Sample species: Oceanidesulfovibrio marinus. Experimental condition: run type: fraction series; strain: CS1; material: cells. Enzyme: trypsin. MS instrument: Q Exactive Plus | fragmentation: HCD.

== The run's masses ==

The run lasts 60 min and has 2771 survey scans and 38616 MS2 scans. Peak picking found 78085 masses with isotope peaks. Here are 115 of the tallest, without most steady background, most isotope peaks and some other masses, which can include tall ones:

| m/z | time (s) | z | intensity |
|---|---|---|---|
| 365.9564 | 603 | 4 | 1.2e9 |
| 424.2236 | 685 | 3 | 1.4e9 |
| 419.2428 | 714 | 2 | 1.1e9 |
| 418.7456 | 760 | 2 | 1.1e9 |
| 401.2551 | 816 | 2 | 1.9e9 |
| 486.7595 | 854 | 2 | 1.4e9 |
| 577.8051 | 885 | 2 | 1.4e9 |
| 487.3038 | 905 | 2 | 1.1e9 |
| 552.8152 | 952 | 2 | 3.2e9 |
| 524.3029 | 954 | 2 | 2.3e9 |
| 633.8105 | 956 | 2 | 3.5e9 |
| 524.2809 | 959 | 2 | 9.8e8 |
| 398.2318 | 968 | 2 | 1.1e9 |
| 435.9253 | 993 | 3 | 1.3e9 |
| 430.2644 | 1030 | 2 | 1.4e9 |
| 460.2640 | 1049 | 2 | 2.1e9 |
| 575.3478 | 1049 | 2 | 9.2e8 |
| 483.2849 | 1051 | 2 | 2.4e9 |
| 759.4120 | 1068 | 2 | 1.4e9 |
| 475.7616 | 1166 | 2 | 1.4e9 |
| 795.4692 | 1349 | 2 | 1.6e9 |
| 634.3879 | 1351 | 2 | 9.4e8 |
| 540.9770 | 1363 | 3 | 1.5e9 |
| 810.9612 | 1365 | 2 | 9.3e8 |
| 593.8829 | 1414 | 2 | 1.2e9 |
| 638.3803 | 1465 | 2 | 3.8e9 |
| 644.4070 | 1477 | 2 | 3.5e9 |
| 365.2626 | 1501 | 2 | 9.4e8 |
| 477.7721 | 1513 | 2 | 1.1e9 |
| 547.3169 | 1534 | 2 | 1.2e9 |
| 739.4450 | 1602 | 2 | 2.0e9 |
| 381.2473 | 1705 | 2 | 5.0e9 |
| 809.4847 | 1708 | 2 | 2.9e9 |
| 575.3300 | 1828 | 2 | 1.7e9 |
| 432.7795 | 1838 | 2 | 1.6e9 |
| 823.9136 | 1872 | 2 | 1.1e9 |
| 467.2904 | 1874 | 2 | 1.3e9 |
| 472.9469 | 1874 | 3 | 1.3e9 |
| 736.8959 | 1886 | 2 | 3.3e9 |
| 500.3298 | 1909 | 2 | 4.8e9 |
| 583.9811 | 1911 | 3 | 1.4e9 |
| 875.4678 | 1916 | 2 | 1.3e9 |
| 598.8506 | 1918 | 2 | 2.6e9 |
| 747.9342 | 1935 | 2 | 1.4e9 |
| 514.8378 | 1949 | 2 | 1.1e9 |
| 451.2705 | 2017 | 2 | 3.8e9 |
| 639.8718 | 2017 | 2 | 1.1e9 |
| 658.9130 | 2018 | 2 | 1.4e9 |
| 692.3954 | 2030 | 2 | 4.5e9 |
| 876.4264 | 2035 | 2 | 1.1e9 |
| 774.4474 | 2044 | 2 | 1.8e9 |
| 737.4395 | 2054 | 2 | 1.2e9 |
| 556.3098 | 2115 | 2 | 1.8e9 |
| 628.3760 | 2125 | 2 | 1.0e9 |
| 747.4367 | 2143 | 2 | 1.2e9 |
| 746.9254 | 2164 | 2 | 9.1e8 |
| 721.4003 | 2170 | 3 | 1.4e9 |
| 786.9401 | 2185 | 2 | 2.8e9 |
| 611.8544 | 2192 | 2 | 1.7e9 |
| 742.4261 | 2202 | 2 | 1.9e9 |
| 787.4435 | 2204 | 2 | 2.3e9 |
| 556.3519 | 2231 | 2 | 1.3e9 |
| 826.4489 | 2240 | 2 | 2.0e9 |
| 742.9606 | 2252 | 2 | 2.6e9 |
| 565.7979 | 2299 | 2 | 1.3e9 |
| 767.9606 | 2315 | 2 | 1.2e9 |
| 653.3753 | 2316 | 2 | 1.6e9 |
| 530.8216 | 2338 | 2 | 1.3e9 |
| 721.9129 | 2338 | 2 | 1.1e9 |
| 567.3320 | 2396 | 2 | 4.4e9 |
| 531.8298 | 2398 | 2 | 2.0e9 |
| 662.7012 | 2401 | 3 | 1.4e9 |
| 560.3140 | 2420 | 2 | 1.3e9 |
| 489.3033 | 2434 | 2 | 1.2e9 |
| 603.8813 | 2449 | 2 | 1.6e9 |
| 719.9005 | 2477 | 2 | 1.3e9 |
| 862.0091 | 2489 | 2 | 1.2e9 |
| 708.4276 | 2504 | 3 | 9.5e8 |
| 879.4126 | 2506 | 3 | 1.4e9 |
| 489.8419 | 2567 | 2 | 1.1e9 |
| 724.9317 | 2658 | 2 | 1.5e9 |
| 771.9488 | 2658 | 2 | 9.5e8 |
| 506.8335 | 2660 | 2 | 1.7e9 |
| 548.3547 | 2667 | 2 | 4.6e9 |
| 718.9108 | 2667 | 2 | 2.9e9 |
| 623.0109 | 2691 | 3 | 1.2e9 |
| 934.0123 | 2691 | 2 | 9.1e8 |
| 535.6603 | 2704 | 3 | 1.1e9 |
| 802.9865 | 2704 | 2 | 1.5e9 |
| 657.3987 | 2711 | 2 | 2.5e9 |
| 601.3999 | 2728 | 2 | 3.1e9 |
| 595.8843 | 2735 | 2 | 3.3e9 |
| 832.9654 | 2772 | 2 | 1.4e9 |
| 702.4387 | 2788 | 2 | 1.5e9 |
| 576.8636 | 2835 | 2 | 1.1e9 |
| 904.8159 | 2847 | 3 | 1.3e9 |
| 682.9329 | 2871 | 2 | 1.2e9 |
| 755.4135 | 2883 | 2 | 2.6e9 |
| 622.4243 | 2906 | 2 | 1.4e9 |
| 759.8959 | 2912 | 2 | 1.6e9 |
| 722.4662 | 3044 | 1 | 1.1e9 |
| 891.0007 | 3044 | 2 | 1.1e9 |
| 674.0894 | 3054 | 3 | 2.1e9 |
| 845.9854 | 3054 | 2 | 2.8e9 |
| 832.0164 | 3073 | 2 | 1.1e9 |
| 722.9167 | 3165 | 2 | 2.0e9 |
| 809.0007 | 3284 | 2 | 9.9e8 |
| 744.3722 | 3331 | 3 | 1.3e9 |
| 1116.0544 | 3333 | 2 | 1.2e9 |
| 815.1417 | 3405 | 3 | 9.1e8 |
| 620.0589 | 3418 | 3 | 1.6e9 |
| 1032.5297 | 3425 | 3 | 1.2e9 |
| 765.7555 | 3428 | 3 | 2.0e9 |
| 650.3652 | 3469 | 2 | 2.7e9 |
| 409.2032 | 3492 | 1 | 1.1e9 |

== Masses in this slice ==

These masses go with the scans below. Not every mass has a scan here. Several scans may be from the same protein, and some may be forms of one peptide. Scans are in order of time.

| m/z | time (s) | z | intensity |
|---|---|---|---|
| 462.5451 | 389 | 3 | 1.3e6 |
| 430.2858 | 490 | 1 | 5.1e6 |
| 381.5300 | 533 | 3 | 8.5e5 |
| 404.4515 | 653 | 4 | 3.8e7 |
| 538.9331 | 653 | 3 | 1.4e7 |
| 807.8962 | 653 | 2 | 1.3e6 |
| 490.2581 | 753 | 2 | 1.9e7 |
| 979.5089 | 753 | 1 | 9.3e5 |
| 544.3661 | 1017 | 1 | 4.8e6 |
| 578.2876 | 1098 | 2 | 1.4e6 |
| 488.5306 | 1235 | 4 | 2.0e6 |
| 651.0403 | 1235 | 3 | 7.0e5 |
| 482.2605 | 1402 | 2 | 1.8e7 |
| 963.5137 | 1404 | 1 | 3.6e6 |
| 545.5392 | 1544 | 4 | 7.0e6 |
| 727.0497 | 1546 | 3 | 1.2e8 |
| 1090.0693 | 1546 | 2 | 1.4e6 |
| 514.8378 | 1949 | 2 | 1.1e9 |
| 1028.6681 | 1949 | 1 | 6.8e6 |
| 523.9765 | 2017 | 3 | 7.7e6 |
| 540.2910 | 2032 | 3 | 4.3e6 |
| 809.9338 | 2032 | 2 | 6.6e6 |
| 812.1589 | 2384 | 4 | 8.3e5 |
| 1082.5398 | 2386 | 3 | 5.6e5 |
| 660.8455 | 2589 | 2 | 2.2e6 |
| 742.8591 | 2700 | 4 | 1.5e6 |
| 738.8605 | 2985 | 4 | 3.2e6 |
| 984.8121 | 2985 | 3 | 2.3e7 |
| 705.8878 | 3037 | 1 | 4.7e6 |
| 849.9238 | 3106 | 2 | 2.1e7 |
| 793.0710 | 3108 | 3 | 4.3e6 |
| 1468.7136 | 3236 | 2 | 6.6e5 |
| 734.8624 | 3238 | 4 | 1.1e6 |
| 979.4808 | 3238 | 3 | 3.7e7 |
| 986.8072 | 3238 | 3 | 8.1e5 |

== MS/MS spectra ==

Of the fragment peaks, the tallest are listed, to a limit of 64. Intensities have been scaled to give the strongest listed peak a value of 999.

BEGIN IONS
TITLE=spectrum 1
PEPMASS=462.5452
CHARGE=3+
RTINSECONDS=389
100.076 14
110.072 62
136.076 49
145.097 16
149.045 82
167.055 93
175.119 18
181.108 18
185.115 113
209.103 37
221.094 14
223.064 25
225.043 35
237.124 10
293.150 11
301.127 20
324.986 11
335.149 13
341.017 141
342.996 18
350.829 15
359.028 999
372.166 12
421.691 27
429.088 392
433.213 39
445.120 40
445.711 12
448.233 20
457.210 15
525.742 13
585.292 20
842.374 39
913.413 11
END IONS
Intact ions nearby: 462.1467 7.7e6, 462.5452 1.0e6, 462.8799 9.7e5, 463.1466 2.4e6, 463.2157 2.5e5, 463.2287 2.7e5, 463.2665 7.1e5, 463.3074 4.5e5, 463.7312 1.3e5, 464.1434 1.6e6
Interpreted peaks: imm. H = 110.07, imm. Y = 136.08, a2 = 145.10, y1 = 175.12, y4(2+) = 293.15, y2 = 335.15, y8(3+) = 350.83, y6(2+) = 421.69, y3 = 448.23, y7(2+) = 457.21, y8(2+) = 525.74, y4 = 585.29, y6 = 842.37, y7 = 913.41
Best candidate: ATYHAPC(cam)HLC(cam)R - 0.90
From: 4Fe-4S dicluster domain-containing protein (E8L03_10985, A0ABX6NFS2)

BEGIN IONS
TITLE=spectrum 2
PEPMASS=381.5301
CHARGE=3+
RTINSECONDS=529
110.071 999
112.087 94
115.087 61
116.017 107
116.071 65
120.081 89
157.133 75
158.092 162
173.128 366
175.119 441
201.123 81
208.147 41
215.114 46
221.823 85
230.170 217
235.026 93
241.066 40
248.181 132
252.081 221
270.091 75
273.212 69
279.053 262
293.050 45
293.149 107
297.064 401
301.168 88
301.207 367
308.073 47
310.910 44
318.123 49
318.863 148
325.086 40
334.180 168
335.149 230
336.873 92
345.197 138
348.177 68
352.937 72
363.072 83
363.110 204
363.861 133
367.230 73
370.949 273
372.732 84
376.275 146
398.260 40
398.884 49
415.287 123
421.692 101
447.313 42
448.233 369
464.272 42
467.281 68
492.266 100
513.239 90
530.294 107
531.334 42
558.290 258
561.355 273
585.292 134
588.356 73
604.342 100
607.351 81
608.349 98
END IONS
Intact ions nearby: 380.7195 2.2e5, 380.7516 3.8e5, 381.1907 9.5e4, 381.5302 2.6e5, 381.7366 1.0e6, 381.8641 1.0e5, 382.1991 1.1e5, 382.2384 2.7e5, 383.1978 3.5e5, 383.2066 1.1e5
Compared with scan 1, this peptide measures about 243.05 Da lighter. Recurring here: scan 1's y1, y2, y3, y4, y4(2+) and y6(2+).
Interpreted peaks: imm. H = 110.07, imm. R-17 = 112.09, y1-17 = 158.09, y1 = 175.12, whole tag = 230.17, a1 = 273.21, y4(2+) = 293.15, b1 = 301.21, y2-17 = 318.12, y2 = 335.15, b4(2+) = 348.18, b2 = 398.26, y6(2+) = 421.69, y3 = 448.23, a3 = 530.29, b3 = 558.29, y4 = 585.29
Best candidate: (tmt)-APC(cam)HLC(cam)R - 0.99
From: 4Fe-4S dicluster domain-containing protein (E8L03_10985, A0ABX6NFS2)

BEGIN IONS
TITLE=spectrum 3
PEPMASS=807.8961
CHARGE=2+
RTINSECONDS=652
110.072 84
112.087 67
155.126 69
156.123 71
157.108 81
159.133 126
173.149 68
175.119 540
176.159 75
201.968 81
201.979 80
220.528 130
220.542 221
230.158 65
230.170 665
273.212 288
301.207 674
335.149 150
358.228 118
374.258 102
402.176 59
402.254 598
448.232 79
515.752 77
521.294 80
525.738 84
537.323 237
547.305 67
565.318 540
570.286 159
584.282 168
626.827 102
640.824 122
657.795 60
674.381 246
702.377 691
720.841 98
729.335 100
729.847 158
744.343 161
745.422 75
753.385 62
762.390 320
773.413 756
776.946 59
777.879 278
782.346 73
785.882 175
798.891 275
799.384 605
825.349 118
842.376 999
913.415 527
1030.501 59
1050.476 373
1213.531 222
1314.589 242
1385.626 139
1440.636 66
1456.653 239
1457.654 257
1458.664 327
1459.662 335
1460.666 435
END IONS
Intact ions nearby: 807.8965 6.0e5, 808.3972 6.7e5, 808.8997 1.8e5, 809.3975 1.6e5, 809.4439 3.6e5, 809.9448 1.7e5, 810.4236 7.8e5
Against scan 1, the neutral mass is about 229.16 Da heavier. Shared peaks include scan 1's y1, y2, y3, y6, y7 and y8(2+).
Interpreted peaks: imm. H = 110.07, imm. R-17 = 112.09, y1-18 = 157.11, y1 = 175.12, whole tag = 230.17, a1 = 273.21, b1 = 301.21, y2 = 335.15, a2 = 374.26, int TYH = 402.18, b2 = 402.25, y3 = 448.23, b7(2+) = 515.75, y8(2+) = 525.74, a3 = 537.32, b3-18 = 547.31, b3 = 565.32, b8(2+) = 584.28, b9(2+) = 640.82, y10(2+) = 657.80, a4 = 674.38, b4 = 702.38, b10(2+) = 720.84, a5 = 745.42, b5 = 773.41, prec-18(2+) = 798.89, prec-17(2+) = 799.38, y6-17 = 825.35, y6 = 842.38, y7 = 913.42, b7 = 1030.50, y8 = 1050.48, y9 = 1213.53, y10 = 1314.59
Best candidate: (tmt)-ATYHAPC(cam)HLC(cam)R - 0.99
From: 4Fe-4S dicluster domain-containing protein (E8L03_10985, A0ABX6NFS2)

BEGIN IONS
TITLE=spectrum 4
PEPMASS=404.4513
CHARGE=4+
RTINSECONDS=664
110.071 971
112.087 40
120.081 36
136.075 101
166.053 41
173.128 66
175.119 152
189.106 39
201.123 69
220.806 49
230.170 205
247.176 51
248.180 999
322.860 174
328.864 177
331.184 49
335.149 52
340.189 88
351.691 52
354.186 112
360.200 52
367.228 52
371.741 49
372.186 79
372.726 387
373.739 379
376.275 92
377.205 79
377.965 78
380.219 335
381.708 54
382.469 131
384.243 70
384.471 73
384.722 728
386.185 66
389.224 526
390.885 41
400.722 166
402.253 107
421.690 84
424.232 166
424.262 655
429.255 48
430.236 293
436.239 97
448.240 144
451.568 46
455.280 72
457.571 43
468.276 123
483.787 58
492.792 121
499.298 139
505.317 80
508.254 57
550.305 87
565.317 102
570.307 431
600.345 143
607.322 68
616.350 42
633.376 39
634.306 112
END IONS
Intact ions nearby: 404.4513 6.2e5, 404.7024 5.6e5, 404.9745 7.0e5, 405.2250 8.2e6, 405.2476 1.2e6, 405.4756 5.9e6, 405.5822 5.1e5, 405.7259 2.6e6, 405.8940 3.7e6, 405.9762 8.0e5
The same neutral mass as scan 3, at another charge and at about the same time. The peaks in common include scan 3's b2, b3, y1 and y2.
Interpreted peaks: imm. H = 110.07, imm. R-17 = 112.09, imm. Y = 136.08, y1 = 175.12, whole tag = 230.17, y2 = 335.15, b4(2+) = 351.69, b2-18 = 384.24, b2 = 402.25, y6(2+) = 421.69, b3 = 565.32
Best candidate: (tmt)-ATYHAPC(cam)HLC(cam)R - 0.99
From: 4Fe-4S dicluster domain-containing protein (E8L03_10985, A0ABX6NFS2)

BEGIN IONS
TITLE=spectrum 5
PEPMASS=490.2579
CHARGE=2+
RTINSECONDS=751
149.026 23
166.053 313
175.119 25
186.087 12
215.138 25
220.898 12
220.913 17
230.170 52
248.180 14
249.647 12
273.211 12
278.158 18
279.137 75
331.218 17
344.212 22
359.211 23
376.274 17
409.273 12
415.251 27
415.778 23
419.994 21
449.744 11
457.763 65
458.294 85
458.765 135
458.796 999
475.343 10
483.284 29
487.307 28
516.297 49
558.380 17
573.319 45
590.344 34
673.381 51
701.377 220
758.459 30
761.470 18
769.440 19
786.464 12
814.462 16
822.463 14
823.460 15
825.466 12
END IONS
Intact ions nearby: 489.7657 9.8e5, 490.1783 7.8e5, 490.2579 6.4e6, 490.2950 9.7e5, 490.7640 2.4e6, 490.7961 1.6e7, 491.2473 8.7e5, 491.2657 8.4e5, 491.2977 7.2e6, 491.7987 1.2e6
Interpreted peaks: y1 = 166.05, y2-64 = 215.14, whole tag = 230.17, y2 = 279.14, b1 = 344.21, b2 = 415.25, b3 = 516.30, b4 = 573.32, a5 = 673.38, b5 = 701.38, a6 = 786.46, b6 = 814.46
Best candidate: (tmt)-NATGQIM(ox) - 0.99
From: 4Fe-4S dicluster domain-containing protein (E8L03_10985, A0ABX6NFS2)

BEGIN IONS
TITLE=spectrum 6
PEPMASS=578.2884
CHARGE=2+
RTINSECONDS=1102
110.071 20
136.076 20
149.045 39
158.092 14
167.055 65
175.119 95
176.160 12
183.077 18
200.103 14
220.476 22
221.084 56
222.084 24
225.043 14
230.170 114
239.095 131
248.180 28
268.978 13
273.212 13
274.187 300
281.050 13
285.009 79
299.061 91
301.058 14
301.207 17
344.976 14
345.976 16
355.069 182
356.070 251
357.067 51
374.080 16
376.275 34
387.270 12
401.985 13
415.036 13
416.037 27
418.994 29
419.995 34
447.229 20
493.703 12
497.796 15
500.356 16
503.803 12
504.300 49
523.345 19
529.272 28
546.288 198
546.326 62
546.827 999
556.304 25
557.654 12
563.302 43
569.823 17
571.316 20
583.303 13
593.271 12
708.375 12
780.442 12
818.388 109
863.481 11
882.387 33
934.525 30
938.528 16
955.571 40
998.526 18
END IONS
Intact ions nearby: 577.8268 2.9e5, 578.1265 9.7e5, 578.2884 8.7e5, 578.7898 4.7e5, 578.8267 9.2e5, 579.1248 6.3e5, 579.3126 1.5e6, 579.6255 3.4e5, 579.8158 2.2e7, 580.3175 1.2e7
Interpreted peaks: y1-17 = 158.09, y1 = 175.12, whole tag = 230.17, a1 = 273.21, y2 = 274.19, b1 = 301.21, y5-64 = 529.27, prec-64(2+) = 546.29, b3 = 563.30, y5 = 593.27, b6-64 = 818.39, b6 = 882.39
Best candidate: (tmt)-AFDGM(ox)DVR - 0.90
From: 4Fe-4S dicluster domain-containing protein (E8L03_10985, A0ABX6NFS2)

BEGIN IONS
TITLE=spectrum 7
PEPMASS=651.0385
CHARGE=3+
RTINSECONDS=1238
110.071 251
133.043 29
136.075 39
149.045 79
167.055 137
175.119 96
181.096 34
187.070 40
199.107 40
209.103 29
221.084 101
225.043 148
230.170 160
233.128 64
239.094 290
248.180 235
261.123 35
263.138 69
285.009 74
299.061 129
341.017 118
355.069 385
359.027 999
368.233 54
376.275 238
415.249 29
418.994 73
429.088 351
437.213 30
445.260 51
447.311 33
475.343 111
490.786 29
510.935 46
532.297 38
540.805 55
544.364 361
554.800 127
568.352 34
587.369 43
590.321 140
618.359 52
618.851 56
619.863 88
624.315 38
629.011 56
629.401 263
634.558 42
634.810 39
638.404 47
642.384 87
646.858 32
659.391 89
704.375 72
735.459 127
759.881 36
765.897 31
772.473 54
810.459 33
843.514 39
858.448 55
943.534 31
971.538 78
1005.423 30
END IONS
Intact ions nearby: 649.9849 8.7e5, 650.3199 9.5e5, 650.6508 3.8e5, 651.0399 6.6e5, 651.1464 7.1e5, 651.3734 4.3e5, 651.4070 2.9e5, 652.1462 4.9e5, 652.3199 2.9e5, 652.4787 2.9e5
Interpreted peaks: imm. H = 110.07, whole tag = 230.17, y1 = 376.28, int HAID = 437.21, y2 = 447.31, y7(2+) = 490.79, y3 = 544.36, b8(2+) = 554.80, b9(2+) = 590.32, b10(2+) = 646.86, y4 = 659.39, b11(2+) = 704.38, y5 = 772.47, y6 = 843.51, b6 = 858.45, a7 = 943.53, b7 = 971.54
Best candidate: (tmt)-EVASQNIHAIDPAK(tmt) - 0.99
From: 4Fe-4S dicluster domain-containing protein (E8L03_10985, A0ABX6NFS2)

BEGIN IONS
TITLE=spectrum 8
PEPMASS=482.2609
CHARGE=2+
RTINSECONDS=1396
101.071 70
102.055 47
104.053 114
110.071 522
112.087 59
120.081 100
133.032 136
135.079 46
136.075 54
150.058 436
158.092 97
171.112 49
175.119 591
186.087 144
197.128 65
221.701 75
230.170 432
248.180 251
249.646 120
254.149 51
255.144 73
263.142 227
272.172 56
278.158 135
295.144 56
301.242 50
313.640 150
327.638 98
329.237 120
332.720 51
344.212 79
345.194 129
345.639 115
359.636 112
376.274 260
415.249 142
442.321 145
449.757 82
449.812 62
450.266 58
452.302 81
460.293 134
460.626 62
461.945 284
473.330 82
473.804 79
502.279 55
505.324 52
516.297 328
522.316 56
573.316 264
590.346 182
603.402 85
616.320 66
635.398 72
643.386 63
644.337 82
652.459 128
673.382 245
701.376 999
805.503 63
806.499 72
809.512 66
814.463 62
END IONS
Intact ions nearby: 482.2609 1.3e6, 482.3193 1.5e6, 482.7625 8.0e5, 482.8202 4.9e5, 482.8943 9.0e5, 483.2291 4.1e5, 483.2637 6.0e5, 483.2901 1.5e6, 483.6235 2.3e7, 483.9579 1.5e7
Against scan 5, the neutral mass is about 15.99 Da lighter. The peaks in common include that scan's b1, b2, b3, b4, b5 and b6. Moved by the same mass: that scan's y1 to 150.06, y2 to 263.14.
Interpreted peaks: imm. Q = 101.07, imm. M = 104.05, y1 = 150.06, whole tag = 230.17, y2 = 263.14, b1 = 344.21, b2 = 415.25, b3 = 516.30, b4 = 573.32, a5 = 673.38, b5 = 701.38, b6 = 814.46
Best candidate: (tmt)-NATGQIM - 0.98
From: 4Fe-4S dicluster domain-containing protein (E8L03_10985, A0ABX6NFS2)

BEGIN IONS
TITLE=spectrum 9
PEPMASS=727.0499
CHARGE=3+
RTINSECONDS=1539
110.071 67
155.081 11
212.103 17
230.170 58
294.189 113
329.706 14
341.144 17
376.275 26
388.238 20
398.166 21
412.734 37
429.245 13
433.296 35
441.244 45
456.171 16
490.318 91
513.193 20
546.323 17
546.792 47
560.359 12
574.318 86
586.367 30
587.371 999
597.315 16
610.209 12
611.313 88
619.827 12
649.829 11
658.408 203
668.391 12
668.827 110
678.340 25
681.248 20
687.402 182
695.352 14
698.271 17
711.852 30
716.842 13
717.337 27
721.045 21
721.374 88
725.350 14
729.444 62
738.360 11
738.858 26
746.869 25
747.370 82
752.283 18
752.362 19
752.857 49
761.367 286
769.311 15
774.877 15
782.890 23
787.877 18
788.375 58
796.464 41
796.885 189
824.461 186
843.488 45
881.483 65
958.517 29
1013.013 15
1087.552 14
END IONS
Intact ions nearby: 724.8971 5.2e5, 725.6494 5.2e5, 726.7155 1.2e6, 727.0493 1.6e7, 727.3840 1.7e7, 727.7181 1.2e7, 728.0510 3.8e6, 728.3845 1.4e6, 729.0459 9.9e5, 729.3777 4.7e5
Interpreted peaks: imm. H = 110.07, int GP = 155.08, int PN = 212.10, whole tag = 230.17, y4(2+) = 294.19, y5(2+) = 329.71, int PNE = 341.14, y1 = 376.28, b2 = 388.24, int GPNE = 398.17, b5(2+) = 412.73, y2 = 433.30, b6(2+) = 441.24, int PNED = 456.17, y3 = 490.32, a3 = 546.32, b8(2+) = 546.79, b3 = 574.32, y4 = 587.37, b9(2+) = 611.31, y11(2+) = 649.83, y5 = 658.41, b10(2+) = 668.83, y12(2+) = 678.34, b4 = 687.40, b11-18(2+) = 716.84, b11-17(2+) = 717.34, prec-18(3+) = 721.05, prec-17(3+) = 721.37, y6 = 729.44, y13-17(2+) = 738.36, y13(2+) = 746.87, b12-18(2+) = 752.36, b12-17(2+) = 752.86, b12(2+) = 761.37, b13-18(2+) = 787.88, b13-17(2+) = 788.38, a5 = 796.46, b13(2+) = 796.89, b5 = 824.46, y7 = 843.49, b6 = 881.48, y8 = 958.52, y9 = 1087.55
Best candidate: (tmt)-GTWIHGPNEDNAAPGGK(tmt) - 0.99
From: 4Fe-4S dicluster domain-containing protein (E8L03_10985, A0ABX6NFS2)

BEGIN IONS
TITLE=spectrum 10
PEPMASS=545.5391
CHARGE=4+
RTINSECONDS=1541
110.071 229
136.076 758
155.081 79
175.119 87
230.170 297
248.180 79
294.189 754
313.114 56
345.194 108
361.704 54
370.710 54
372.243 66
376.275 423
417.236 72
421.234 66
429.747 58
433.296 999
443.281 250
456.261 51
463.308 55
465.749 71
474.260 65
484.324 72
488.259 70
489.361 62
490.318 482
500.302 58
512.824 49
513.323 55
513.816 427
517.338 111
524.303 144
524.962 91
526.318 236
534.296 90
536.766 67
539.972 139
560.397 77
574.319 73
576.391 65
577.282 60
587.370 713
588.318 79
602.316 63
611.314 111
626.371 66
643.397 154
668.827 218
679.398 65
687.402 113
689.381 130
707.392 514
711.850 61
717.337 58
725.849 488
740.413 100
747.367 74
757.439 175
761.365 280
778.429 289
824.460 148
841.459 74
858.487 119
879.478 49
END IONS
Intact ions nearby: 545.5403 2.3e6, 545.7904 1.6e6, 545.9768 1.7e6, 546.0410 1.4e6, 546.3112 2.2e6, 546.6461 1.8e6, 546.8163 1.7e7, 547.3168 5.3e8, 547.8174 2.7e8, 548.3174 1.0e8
The same neutral mass as scan 9, in a different charge state and at about the same time. Shared peaks include that scan's b9(2+), b10(2+), b12(2+), y1, y2, y3, y4 and y4(2+).
Interpreted peaks: imm. H = 110.07, int GP = 155.08, whole tag = 230.17, y4(2+) = 294.19, y1 = 376.28, y2 = 433.30, y3 = 490.32, b3 = 574.32, y4 = 587.37, b9(2+) = 611.31, b10(2+) = 668.83, b4 = 687.40, b11-17(2+) = 717.34, b11(2+) = 725.85, b12(2+) = 761.37, b5 = 824.46
Best candidate: (tmt)-GTWIHGPNEDNAAPGGK(tmt) - 0.99
From: 4Fe-4S dicluster domain-containing protein (E8L03_10985, A0ABX6NFS2)

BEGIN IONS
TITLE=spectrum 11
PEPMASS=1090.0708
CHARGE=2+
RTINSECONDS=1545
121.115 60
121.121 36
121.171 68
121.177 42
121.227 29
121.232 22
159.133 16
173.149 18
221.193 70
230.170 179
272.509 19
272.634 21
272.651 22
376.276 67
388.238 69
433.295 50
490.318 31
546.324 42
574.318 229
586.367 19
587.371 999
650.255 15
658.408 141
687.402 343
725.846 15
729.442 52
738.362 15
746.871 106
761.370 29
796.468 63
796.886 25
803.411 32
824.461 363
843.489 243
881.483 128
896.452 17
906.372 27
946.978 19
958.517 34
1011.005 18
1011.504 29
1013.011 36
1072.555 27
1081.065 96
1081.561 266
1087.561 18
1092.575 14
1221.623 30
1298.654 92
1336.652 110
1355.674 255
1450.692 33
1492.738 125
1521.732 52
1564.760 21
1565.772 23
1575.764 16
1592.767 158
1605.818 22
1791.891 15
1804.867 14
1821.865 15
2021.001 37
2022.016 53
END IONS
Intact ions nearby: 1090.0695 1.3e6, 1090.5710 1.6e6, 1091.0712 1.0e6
Same neutral mass as scan 10, at another charge and at about the same time. The peaks in common include scan 10's b4, b5, b11(2+), b12(2+), y1, y2, y3 and y4.
Interpreted peaks: whole tag = 230.17, y1 = 376.28, b2 = 388.24, y2 = 433.30, y3 = 490.32, a3 = 546.32, b3 = 574.32, y4 = 587.37, y5 = 658.41, b4 = 687.40, b11(2+) = 725.85, y6 = 729.44, y13-17(2+) = 738.36, y13(2+) = 746.87, b12(2+) = 761.37, a5 = 796.47, b13(2+) = 796.89, y14(2+) = 803.41, b5 = 824.46, y7 = 843.49, b6 = 881.48, y15(2+) = 896.45, y16(2+) = 946.98, y8 = 958.52, prec-18(2+) = 1081.07, prec-17(2+) = 1081.56, y9 = 1087.56, b8 = 1092.58, b9 = 1221.62, y11 = 1298.65, b10 = 1336.65, y12 = 1355.67, b11 = 1450.69, y13 = 1492.74, b12 = 1521.73, a13 = 1564.76, a13 iso1 = 1565.77, b13 = 1592.77, y14 = 1605.82, y15 = 1791.89
Best candidate: (tmt)-GTWIHGPNEDNAAPGGK(tmt) - 0.99
From: 4Fe-4S dicluster domain-containing protein (E8L03_10985, A0ABX6NFS2)

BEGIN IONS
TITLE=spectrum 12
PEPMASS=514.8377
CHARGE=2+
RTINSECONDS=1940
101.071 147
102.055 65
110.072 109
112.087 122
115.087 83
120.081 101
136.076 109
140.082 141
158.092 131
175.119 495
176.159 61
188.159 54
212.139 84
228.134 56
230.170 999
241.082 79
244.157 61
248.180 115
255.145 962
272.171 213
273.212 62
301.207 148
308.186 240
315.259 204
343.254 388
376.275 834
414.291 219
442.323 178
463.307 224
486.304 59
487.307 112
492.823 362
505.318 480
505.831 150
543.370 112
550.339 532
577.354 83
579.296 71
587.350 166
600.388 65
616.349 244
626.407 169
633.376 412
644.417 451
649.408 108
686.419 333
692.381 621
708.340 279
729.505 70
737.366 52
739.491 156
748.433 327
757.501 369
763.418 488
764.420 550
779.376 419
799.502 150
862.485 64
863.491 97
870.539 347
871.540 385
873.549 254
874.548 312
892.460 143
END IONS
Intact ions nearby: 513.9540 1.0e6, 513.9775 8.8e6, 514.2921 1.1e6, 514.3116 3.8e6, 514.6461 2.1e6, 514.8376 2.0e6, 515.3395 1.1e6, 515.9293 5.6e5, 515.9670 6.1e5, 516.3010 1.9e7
Interpreted peaks: imm. R-17 = 112.09, y1-17 = 158.09, y1 = 175.12, whole tag = 230.17, y2-17 = 255.15, y2 = 272.17, a1 = 315.26, b1 = 343.25, b2 = 442.32, y4 = 486.30, prec-18(2+) = 505.83, b3 = 543.37, y5 = 587.35, b4-18 = 626.41, b4 = 644.42, y6 = 686.42, a5 = 729.51, b5-18 = 739.49, b5 = 757.50
Best candidate: (tmt)-LVTTLPR - 0.99
From: 4Fe-4S dicluster domain-containing protein (E8L03_10985, A0ABX6NFS2)

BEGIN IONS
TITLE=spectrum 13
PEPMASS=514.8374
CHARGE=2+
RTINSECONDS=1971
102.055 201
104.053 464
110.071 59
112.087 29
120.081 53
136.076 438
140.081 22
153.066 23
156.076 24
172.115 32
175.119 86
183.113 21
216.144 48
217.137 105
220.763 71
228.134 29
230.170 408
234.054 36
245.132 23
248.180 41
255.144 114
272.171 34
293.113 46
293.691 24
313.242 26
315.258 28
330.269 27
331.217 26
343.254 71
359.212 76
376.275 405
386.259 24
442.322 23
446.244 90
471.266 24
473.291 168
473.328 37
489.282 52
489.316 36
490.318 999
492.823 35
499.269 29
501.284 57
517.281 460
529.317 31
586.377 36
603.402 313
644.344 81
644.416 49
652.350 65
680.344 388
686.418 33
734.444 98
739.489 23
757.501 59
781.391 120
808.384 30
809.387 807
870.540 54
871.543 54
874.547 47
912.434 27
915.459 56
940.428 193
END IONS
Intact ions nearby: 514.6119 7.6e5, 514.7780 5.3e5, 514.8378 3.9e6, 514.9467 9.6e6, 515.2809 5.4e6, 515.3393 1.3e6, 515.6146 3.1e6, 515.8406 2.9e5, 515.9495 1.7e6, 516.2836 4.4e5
Same precursor as scan 12. Recurring here: scan 12's b1, b2, b4, b5, y1, y2 and y6.
Interpreted peaks: imm. R-17 = 112.09, y1 = 175.12, whole tag = 230.17, y2-17 = 255.14, y2 = 272.17, a1 = 315.26, b1 = 343.25, b2 = 442.32, b4 = 644.42, y6 = 686.42, b5-18 = 739.49, b5 = 757.50
Best candidate: (tmt)-LVTTLPR - 0.90
From: 4Fe-4S dicluster domain-containing protein (E8L03_10985, A0ABX6NFS2)
Likely interfering peptide: (tmt)-ESAYEMLNK(tmt) (3+), giving y1 = 376.28, b2 = 446.24, y2 = 490.32, b3 = 517.28, y3 = 603.40, b4 = 680.34, y4 = 734.44, b5 = 809.39, b6 = 940.43

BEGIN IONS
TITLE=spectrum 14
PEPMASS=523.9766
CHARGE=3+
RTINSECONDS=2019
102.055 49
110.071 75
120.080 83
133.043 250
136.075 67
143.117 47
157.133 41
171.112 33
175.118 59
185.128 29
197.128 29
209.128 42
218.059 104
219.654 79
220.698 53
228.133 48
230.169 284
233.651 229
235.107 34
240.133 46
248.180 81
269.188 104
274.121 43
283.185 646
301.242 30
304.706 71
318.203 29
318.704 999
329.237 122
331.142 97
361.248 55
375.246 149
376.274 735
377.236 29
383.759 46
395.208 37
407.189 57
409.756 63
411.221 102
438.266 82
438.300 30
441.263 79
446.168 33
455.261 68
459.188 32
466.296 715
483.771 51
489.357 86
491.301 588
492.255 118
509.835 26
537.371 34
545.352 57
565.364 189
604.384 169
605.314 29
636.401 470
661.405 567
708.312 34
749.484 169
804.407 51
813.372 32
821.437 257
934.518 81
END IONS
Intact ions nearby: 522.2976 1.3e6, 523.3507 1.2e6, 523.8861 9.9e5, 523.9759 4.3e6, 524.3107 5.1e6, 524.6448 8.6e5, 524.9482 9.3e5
Interpreted peaks: imm. H = 110.07, imm. C(cam) = 133.04, int VA-28 = 143.12, int AL-28 = 157.13, int VA = 171.11, int AL = 185.13, int C(cam)G = 218.06, whole tag = 230.17, b2(2+) = 233.65, int LC(cam) = 274.12, b3(2+) = 283.19, a1 = 301.24, b4(2+) = 318.70, b1 = 329.24, int LC(cam)G = 331.14, b5(2+) = 375.25, y1 = 376.27, y5(2+) = 411.22, a2 = 438.30, int C(cam)GLD = 446.17, b6(2+) = 455.26, b2 = 466.30, b7(2+) = 483.77, y2 = 491.30, a3 = 537.37, b3 = 565.36, y3 = 604.38, b4 = 636.40, y4 = 661.41, b5 = 749.48, y5-17 = 804.41, y5 = 821.44, y6 = 934.52
Best candidate: (tmt)-VHVALC(cam)GLDK(tmt) - 0.99
From: 4Fe-4S dicluster domain-containing protein (E8L03_10985, A0ABX6NFS2)

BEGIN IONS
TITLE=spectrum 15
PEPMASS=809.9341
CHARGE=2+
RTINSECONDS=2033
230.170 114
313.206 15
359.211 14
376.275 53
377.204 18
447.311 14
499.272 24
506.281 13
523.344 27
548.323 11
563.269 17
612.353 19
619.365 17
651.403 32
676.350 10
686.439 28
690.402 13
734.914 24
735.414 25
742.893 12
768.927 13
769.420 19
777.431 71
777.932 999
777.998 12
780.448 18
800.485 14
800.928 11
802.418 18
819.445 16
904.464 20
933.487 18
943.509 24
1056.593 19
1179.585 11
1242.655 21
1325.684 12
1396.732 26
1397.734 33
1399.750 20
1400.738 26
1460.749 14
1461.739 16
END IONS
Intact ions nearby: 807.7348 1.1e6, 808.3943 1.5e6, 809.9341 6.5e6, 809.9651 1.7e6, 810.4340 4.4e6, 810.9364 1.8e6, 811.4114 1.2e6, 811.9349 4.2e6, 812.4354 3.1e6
Interpreted peaks: whole tag = 230.17, y1 = 376.28, b1 = 377.20, b3-64 = 499.27, y2 = 523.34, b3 = 563.27, b4-64 = 612.35, y3 = 651.40, b4 = 676.35, prec-64(2+) = 777.93, y4 = 780.45, prec-18(2+) = 800.93, b6-64 = 904.46, y5 = 943.51, y6 = 1056.59, b8-64 = 1179.59, y8 = 1242.66
Best candidate: (tmt)-M(ox)GELYEQFK(tmt) - 0.90
From: 4Fe-4S dicluster domain-containing protein (E8L03_10985, A0ABX6NFS2)

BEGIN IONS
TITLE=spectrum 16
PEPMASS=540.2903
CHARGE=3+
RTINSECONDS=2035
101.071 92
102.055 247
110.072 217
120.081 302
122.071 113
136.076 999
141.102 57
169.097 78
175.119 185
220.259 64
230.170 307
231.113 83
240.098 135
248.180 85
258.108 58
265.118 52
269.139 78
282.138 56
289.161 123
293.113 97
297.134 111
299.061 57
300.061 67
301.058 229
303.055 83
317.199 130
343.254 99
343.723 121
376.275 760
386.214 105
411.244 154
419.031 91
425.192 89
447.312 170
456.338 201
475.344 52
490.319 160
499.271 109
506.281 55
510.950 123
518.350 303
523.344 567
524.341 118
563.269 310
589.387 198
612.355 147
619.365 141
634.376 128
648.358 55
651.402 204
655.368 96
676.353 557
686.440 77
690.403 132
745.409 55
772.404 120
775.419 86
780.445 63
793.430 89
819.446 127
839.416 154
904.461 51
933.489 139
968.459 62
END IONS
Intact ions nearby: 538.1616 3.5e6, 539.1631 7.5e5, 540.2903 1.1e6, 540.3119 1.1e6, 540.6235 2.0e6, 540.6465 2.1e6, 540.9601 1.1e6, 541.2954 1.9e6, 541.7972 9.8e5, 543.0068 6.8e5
Same neutral mass as scan 15, at another charge and at about the same time. Recurring here: scan 15's b3, b4, y1, y2, y3 and y4.
Interpreted peaks: imm. Q = 101.07, imm. E = 102.06, imm. F = 120.08, imm. Y = 136.08, whole tag = 230.17, y1 = 376.28, b3-64 = 499.27, y2 = 523.34, b3 = 563.27, b4-64 = 612.36, y3-17 = 634.38, a4 = 648.36, y3 = 651.40, b4 = 676.35, b5-64 = 775.42, y4 = 780.45, b5 = 839.42, b6-64 = 904.46, b6 = 968.46
Best candidate: (tmt)-M(ox)GELYEQFK(tmt) - 0.99
From: 4Fe-4S dicluster domain-containing protein (E8L03_10985, A0ABX6NFS2)

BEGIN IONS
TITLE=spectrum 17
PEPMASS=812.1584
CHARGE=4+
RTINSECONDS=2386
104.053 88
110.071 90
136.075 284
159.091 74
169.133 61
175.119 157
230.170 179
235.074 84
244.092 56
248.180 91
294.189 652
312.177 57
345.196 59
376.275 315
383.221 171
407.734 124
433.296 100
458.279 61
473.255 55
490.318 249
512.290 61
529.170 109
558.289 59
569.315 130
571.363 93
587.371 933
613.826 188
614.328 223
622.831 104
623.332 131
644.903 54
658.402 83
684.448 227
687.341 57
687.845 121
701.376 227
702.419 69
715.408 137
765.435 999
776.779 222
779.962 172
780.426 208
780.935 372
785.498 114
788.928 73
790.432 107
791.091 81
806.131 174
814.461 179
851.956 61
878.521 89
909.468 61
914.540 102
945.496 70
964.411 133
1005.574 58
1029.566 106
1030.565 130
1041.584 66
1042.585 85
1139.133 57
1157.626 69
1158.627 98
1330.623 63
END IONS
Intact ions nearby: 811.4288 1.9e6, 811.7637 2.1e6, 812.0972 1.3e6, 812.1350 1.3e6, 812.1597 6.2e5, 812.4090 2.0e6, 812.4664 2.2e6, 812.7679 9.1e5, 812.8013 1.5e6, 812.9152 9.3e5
Compared with scan 9, this peptide measures about 1066.48 Da heavier. The peaks in common include that scan's y1, y2, y3, y4, y4(2+) and y5.
Interpreted peaks: imm. M = 104.05, imm. H = 110.07, imm. Y = 136.08, imm. W = 159.09, whole tag = 230.17, y4(2+) = 294.19, y1 = 376.28, y2 = 433.30, y3 = 490.32, y4 = 587.37, y5 = 658.40, b5 = 701.38, b6 = 814.46, b7 = 945.50
Best candidate: (tmt)-NATGQIMTSYGTWIHGPNEDNAAPGGK(tmt) - 0.90
From: 4Fe-4S dicluster domain-containing protein (E8L03_10985, A0ABX6NFS2)

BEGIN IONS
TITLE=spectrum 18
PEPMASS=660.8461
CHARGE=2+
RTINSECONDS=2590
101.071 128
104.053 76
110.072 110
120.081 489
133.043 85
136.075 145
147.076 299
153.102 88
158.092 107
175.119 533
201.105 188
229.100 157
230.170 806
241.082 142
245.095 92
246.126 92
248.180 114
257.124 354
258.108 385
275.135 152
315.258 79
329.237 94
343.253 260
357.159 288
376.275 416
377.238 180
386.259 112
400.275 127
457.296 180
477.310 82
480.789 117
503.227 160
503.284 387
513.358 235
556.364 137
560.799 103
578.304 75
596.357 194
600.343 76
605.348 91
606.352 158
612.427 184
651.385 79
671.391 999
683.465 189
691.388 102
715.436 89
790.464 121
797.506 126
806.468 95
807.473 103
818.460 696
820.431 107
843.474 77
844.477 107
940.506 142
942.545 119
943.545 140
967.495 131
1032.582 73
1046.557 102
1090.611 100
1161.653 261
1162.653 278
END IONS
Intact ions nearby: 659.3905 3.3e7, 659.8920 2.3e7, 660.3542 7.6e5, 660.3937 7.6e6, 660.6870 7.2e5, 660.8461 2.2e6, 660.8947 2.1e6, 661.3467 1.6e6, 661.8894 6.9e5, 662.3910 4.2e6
Interpreted peaks: imm. Q = 101.07, imm. M = 104.05, imm. F = 120.08, y1 = 147.08, whole tag = 230.17, y2-18 = 257.12, y2-17 = 258.11, y2 = 275.14, int PMQ = 357.16, b2 = 386.26, b3 = 457.30, y4 = 503.23, b4 = 556.36, b5 = 671.39, a6 = 790.46, b6 = 818.46, b8 = 1046.56
Best candidate: (tmt)-GVAVDFPMQQ - 0.99
From: 4Fe-4S dicluster domain-containing protein (E8L03_10985, A0ABX6NFS2)

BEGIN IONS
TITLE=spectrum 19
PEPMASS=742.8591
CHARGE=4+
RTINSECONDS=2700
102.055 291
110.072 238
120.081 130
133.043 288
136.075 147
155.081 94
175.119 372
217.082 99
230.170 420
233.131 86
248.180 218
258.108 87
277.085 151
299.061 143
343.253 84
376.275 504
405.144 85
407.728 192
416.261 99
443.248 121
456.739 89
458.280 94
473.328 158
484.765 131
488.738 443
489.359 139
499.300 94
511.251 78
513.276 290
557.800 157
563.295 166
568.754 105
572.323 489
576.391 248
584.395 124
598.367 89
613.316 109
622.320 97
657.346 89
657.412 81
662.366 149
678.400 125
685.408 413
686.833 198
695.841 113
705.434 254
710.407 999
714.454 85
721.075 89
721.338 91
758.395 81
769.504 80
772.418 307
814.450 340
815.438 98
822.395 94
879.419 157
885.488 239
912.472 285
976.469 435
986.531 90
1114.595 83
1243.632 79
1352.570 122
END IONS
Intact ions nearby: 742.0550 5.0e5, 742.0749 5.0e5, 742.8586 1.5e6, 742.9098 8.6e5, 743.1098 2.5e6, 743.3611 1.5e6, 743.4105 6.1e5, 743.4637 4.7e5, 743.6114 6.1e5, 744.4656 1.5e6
Interpreted peaks: imm. E = 102.06, imm. C(cam) = 133.04, y1 = 175.12, whole tag = 230.17, int GAE = 258.11, b1 = 343.25, int GAEM(ox) = 405.14, y3 = 416.26, int IITD = 443.25, y8-64(2+) = 456.74, b2 = 458.28, y8(2+) = 488.74, y4-64 = 499.30, y4 = 563.30, y9(2+) = 568.75, b3 = 572.32, y5-64 = 598.37, a4 = 657.41, y5 = 662.37, b4 = 685.41, y6-64 = 758.40, b5 = 814.45, y6 = 822.40, y7 = 879.42, b6 = 885.49, y8-64 = 912.47, y8 = 976.47, b7 = 986.53, b9 = 1114.60, b10 = 1243.63, y11 = 1352.57
Best candidate: (tmt)-LDNIEATGAEM(ox)IITDC(cam)PGC(cam)VM(ox)QIR - 0.99
From: 4Fe-4S dicluster domain-containing protein (E8L03_10985, A0ABX6NFS2)

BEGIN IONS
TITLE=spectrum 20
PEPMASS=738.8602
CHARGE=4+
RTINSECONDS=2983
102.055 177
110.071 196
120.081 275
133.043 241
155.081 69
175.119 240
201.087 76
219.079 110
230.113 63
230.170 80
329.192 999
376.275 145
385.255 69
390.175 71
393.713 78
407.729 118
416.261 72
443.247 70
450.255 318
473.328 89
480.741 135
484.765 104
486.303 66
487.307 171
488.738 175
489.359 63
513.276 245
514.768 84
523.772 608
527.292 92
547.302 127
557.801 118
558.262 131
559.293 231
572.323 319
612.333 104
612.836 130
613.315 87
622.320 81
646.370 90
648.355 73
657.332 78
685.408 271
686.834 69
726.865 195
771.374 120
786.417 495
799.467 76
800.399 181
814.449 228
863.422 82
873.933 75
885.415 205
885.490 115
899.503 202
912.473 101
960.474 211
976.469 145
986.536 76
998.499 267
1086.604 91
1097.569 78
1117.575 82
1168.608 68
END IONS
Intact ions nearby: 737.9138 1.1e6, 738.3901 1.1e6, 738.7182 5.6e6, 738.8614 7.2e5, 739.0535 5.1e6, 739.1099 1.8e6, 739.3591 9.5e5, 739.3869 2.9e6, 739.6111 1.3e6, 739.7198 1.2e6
Compared with scan 19, this peptide measures about 16.00 Da lighter. The peaks in common include scan 19's b3, b4, b5, b6, b7, y1 and y3. Moved by the same mass, divided by the ion's charge: that scan's y4 to 547.30, y5 to 646.37, y7 to 863.42, y8 to 960.47, y8(2+) to 480.74.
Interpreted peaks: imm. E = 102.06, imm. C(cam) = 133.04, y1 = 175.12, whole tag = 230.17, y3 = 416.26, y8(2+) = 480.74, y4 = 547.30, b3 = 572.32, y5 = 646.37, b4 = 685.41, b5 = 814.45, y7 = 863.42, b6 = 885.49, y8 = 960.47, b7 = 986.54, b9-17 = 1097.57
Best candidate: (tmt)-LDNIEATGAEM(ox)IITDC(cam)PGC(cam)VMQIR - 0.90
From: 4Fe-4S dicluster domain-containing protein (E8L03_10985, A0ABX6NFS2)
Likely interfering peptide: (tmt)-GISPSDIM(ox)AVLNNVNDPGR (3+), giving y3 = 329.19, b3 = 487.31, y5 = 558.26, y6 = 657.33, y7 = 771.37, b6 = 786.42, y8 = 885.42, b7 = 899.50, y9 = 998.50, b9 = 1117.58, y11 = 1168.61

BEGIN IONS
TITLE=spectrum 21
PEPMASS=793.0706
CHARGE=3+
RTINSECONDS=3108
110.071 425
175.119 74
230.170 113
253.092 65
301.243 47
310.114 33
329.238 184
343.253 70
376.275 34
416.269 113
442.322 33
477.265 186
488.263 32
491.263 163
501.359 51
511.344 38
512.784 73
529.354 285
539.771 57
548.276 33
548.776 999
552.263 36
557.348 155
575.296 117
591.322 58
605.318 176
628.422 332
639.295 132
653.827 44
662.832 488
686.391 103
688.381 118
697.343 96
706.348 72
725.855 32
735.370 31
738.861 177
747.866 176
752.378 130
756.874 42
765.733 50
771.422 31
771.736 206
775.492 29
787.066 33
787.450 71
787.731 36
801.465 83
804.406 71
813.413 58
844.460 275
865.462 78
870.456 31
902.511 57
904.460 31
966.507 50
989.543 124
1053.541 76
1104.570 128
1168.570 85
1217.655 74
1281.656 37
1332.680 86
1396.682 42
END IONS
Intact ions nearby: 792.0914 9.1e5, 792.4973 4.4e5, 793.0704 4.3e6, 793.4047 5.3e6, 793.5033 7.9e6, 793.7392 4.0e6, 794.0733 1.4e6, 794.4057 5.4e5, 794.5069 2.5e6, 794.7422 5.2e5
Interpreted peaks: imm. H = 110.07, y1 = 175.12, whole tag = 230.17, int HD = 253.09, int GHD = 310.11, b1 = 343.25, b2 = 442.32, y4-64 = 488.26, b7(2+) = 491.26, a3 = 529.35, b8-18(2+) = 539.77, b8(2+) = 548.78, y4 = 552.26, b3 = 557.35, y5-64 = 575.30, b9(2+) = 605.32, y5 = 639.30, b10-18(2+) = 653.83, b10(2+) = 662.83, b4 = 686.39, y6-64 = 688.38, b11-18(2+) = 697.34, b11(2+) = 706.35, b12-18(2+) = 747.87, y6 = 752.38, b12(2+) = 756.87, prec-64(3+) = 771.74, prec-18(3+) = 787.07, y7-64 = 801.47, b13-18(2+) = 804.41, b13(2+) = 813.41, b6 = 844.46, y7 = 865.46, y8-64 = 902.51, b15-18(2+) = 904.46, y8 = 966.51, y9-64 = 989.54, y9 = 1053.54, y10-64 = 1104.57, y10 = 1168.57, y11-64 = 1217.66, y11 = 1281.66, y12-64 = 1332.68, y12 = 1396.68
Best candidate: (tmt)-IVDETGHDLDSTLLSMVM(ox)R - 0.65; (tmt)-IVDETGHDLDSTLLSM(ox)VMR - 0.30
From: 4Fe-4S dicluster domain-containing protein (E8L03_10985, A0ABX6NFS2)

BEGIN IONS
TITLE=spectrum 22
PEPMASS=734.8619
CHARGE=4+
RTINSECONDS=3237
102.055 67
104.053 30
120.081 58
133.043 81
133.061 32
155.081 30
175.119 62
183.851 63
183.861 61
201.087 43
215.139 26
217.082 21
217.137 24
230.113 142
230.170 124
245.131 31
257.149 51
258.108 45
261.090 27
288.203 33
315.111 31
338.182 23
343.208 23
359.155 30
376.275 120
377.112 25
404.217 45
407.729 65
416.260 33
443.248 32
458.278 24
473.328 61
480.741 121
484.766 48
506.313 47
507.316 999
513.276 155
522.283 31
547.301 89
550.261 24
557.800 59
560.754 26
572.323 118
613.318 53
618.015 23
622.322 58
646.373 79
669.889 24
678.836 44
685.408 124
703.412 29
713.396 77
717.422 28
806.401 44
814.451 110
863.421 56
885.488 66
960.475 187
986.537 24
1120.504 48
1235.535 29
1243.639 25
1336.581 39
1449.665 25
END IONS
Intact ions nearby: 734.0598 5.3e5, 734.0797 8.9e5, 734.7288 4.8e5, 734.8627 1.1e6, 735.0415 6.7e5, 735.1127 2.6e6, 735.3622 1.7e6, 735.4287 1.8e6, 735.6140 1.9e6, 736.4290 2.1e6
Compared with scan 20, the neutral mass is about 15.99 Da lighter. Recurring here: scan 20's b7, y1, y3, y4, y5, y7, y8 and y8(2+).
Interpreted peaks: imm. E = 102.06, imm. M = 104.05, imm. C(cam) = 133.04, y1 = 175.12, int ATG = 230.11, whole tag = 230.17, int GAE = 258.11, y2 = 288.20, int C(cam)PG = 315.11, int EATG = 359.16, int TDC(cam) = 377.11, y3 = 416.26, int IITD = 443.25, b2 = 458.28, y8(2+) = 480.74, y4 = 547.30, y9(2+) = 560.75, b3 = 572.32, y5 = 646.37, b4 = 685.41, y6 = 806.40, b5 = 814.45, y7 = 863.42, b6 = 885.49, y8 = 960.48, b7 = 986.54, y9 = 1120.50, y10 = 1235.54, b10 = 1243.64, y11 = 1336.58, y12 = 1449.67
Best candidate: (tmt)-LDNIEATGAEMIITDC(cam)PGC(cam)VMQIR - 0.99
From: 4Fe-4S dicluster domain-containing protein (E8L03_10985, A0ABX6NFS2)

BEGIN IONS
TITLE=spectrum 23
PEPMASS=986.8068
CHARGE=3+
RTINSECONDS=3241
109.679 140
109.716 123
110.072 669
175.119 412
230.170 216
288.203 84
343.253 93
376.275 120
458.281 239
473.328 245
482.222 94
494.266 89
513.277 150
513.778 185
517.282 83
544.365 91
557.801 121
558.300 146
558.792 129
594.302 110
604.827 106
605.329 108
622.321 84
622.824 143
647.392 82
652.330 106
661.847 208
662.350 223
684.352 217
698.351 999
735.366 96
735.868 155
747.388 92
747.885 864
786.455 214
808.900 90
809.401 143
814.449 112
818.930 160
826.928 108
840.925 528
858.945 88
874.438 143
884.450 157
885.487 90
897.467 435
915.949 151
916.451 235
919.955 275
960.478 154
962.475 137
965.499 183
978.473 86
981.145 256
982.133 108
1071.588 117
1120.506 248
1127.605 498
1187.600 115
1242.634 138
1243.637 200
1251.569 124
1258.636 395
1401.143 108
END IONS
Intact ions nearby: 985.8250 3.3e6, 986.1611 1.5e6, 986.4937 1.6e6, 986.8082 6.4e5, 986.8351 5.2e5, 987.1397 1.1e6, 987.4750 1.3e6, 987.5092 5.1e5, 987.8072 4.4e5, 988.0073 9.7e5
Interpreted peaks: y1 = 175.12, whole tag = 230.17, y2 = 288.20, b1 = 343.25, b2 = 458.28, a5 = 786.46, b5 = 814.45, b6 = 885.49, y8 = 960.48, y9 = 1120.51
Best candidate: (tmt)-LDNIEATGAEMIITDC(cam)PGC(cam)VMQIR + a sodium ion in place of a proton (+21.982 Da) (site open) - 0.40
From: 4Fe-4S dicluster domain-containing protein (E8L03_10985, A0ABX6NFS2), if the peptide is right

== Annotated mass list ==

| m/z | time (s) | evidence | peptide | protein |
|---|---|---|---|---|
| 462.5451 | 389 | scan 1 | ATYHAPC(cam)HLC(cam)R | 4Fe-4S dicluster domain-containing protein (A0ABX6NFS2) |
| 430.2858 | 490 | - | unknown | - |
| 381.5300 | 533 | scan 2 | (tmt)-APC(cam)HLC(cam)R | 4Fe-4S dicluster domain-containing protein (A0ABX6NFS2) |
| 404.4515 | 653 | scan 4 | (tmt)-ATYHAPC(cam)HLC(cam)R | 4Fe-4S dicluster domain-containing protein (A0ABX6NFS2) |
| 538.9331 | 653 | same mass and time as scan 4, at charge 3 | (tmt)-ATYHAPC(cam)HLC(cam)R | 4Fe-4S dicluster domain-containing protein (A0ABX6NFS2) |
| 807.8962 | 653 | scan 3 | (tmt)-ATYHAPC(cam)HLC(cam)R | 4Fe-4S dicluster domain-containing protein (A0ABX6NFS2) |
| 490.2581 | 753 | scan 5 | (tmt)-NATGQIM(ox) | 4Fe-4S dicluster domain-containing protein (A0ABX6NFS2) |
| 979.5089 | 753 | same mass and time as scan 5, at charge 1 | (tmt)-NATGQIM(ox) | 4Fe-4S dicluster domain-containing protein (A0ABX6NFS2) |
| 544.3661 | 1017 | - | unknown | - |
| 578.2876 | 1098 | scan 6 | (tmt)-AFDGM(ox)DVR | 4Fe-4S dicluster domain-containing protein (A0ABX6NFS2) |
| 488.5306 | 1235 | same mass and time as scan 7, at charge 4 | (tmt)-EVASQNIHAIDPAK(tmt) | 4Fe-4S dicluster domain-containing protein (A0ABX6NFS2) |
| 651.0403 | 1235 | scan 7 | (tmt)-EVASQNIHAIDPAK(tmt) | 4Fe-4S dicluster domain-containing protein (A0ABX6NFS2) |
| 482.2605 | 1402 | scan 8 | (tmt)-NATGQIM | 4Fe-4S dicluster domain-containing protein (A0ABX6NFS2) |
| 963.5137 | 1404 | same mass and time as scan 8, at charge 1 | (tmt)-NATGQIM | 4Fe-4S dicluster domain-containing protein (A0ABX6NFS2) |
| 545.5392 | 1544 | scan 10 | (tmt)-GTWIHGPNEDNAAPGGK(tmt) | 4Fe-4S dicluster domain-containing protein (A0ABX6NFS2) |
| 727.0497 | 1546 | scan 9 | (tmt)-GTWIHGPNEDNAAPGGK(tmt) | 4Fe-4S dicluster domain-containing protein (A0ABX6NFS2) |
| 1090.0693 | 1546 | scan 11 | (tmt)-GTWIHGPNEDNAAPGGK(tmt) | 4Fe-4S dicluster domain-containing protein (A0ABX6NFS2) |
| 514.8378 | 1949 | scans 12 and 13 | (tmt)-LVTTLPR | 4Fe-4S dicluster domain-containing protein (A0ABX6NFS2) |
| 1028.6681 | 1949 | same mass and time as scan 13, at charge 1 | (tmt)-LVTTLPR | 4Fe-4S dicluster domain-containing protein (A0ABX6NFS2) |
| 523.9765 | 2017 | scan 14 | (tmt)-VHVALC(cam)GLDK(tmt) | 4Fe-4S dicluster domain-containing protein (A0ABX6NFS2) |
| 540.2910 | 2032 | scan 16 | (tmt)-M(ox)GELYEQFK(tmt) | 4Fe-4S dicluster domain-containing protein (A0ABX6NFS2) |
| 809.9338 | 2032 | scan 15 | (tmt)-M(ox)GELYEQFK(tmt) | 4Fe-4S dicluster domain-containing protein (A0ABX6NFS2) |
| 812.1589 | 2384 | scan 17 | (tmt)-NATGQIMTSYGTWIHGPNEDNAAPGGK(tmt) | 4Fe-4S dicluster domain-containing protein (A0ABX6NFS2) |
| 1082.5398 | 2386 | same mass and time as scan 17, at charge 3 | (tmt)-NATGQIMTSYGTWIHGPNEDNAAPGGK(tmt) | 4Fe-4S dicluster domain-containing protein (A0ABX6NFS2) |
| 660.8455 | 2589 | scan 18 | (tmt)-GVAVDFPMQQ | 4Fe-4S dicluster domain-containing protein (A0ABX6NFS2) |
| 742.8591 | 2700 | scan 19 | (tmt)-LDNIEATGAEM(ox)IITDC(cam)PGC(cam)VM(ox)QIR | 4Fe-4S dicluster domain-containing protein (A0ABX6NFS2) |
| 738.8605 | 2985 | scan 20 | (tmt)-LDNIEATGAEM(ox)IITDC(cam)PGC(cam)VMQIR | 4Fe-4S dicluster domain-containing protein (A0ABX6NFS2) |
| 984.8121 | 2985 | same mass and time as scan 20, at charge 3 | (tmt)-LDNIEATGAEM(ox)IITDC(cam)PGC(cam)VMQIR | 4Fe-4S dicluster domain-containing protein (A0ABX6NFS2) |
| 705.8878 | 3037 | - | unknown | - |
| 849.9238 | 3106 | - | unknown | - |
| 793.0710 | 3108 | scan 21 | (tmt)-IVDETGHDLDSTLLSMVM(ox)R (site uncertain) | 4Fe-4S dicluster domain-containing protein (A0ABX6NFS2) |
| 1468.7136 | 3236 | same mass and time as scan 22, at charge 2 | (tmt)-LDNIEATGAEMIITDC(cam)PGC(cam)VMQIR | 4Fe-4S dicluster domain-containing protein (A0ABX6NFS2) |
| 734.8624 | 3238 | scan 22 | (tmt)-LDNIEATGAEMIITDC(cam)PGC(cam)VMQIR | 4Fe-4S dicluster domain-containing protein (A0ABX6NFS2) |
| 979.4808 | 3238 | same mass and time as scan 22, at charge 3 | (tmt)-LDNIEATGAEMIITDC(cam)PGC(cam)VMQIR | 4Fe-4S dicluster domain-containing protein (A0ABX6NFS2) |
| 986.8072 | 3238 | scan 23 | (tmt)-LDNIEATGAEMIITDC(cam)PGC(cam)VMQIR with a sodium ion in place of a proton (+21.982 Da) (unlocalised) (only a guess) | 4Fe-4S dicluster domain-containing protein (A0ABX6NFS2), if the peptide is right |

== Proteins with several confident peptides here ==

- Scans 1, 2, 3, 4, 5, 6, 7, 8, 9, 10, 11, 12, 13, 14, 15, 16, 17, 18, 19, 20, 21 and 22: 13 peptides of 4Fe-4S dicluster domain-containing protein (E8L03_10985, A0ABX6NFS2). These scans cover residues 41-48, 65-73, 226-242, 260-286, 390-408, 509-518, 536-549, 613-623 and 674-697 of its 722 residues. Scan 23 may belong here too.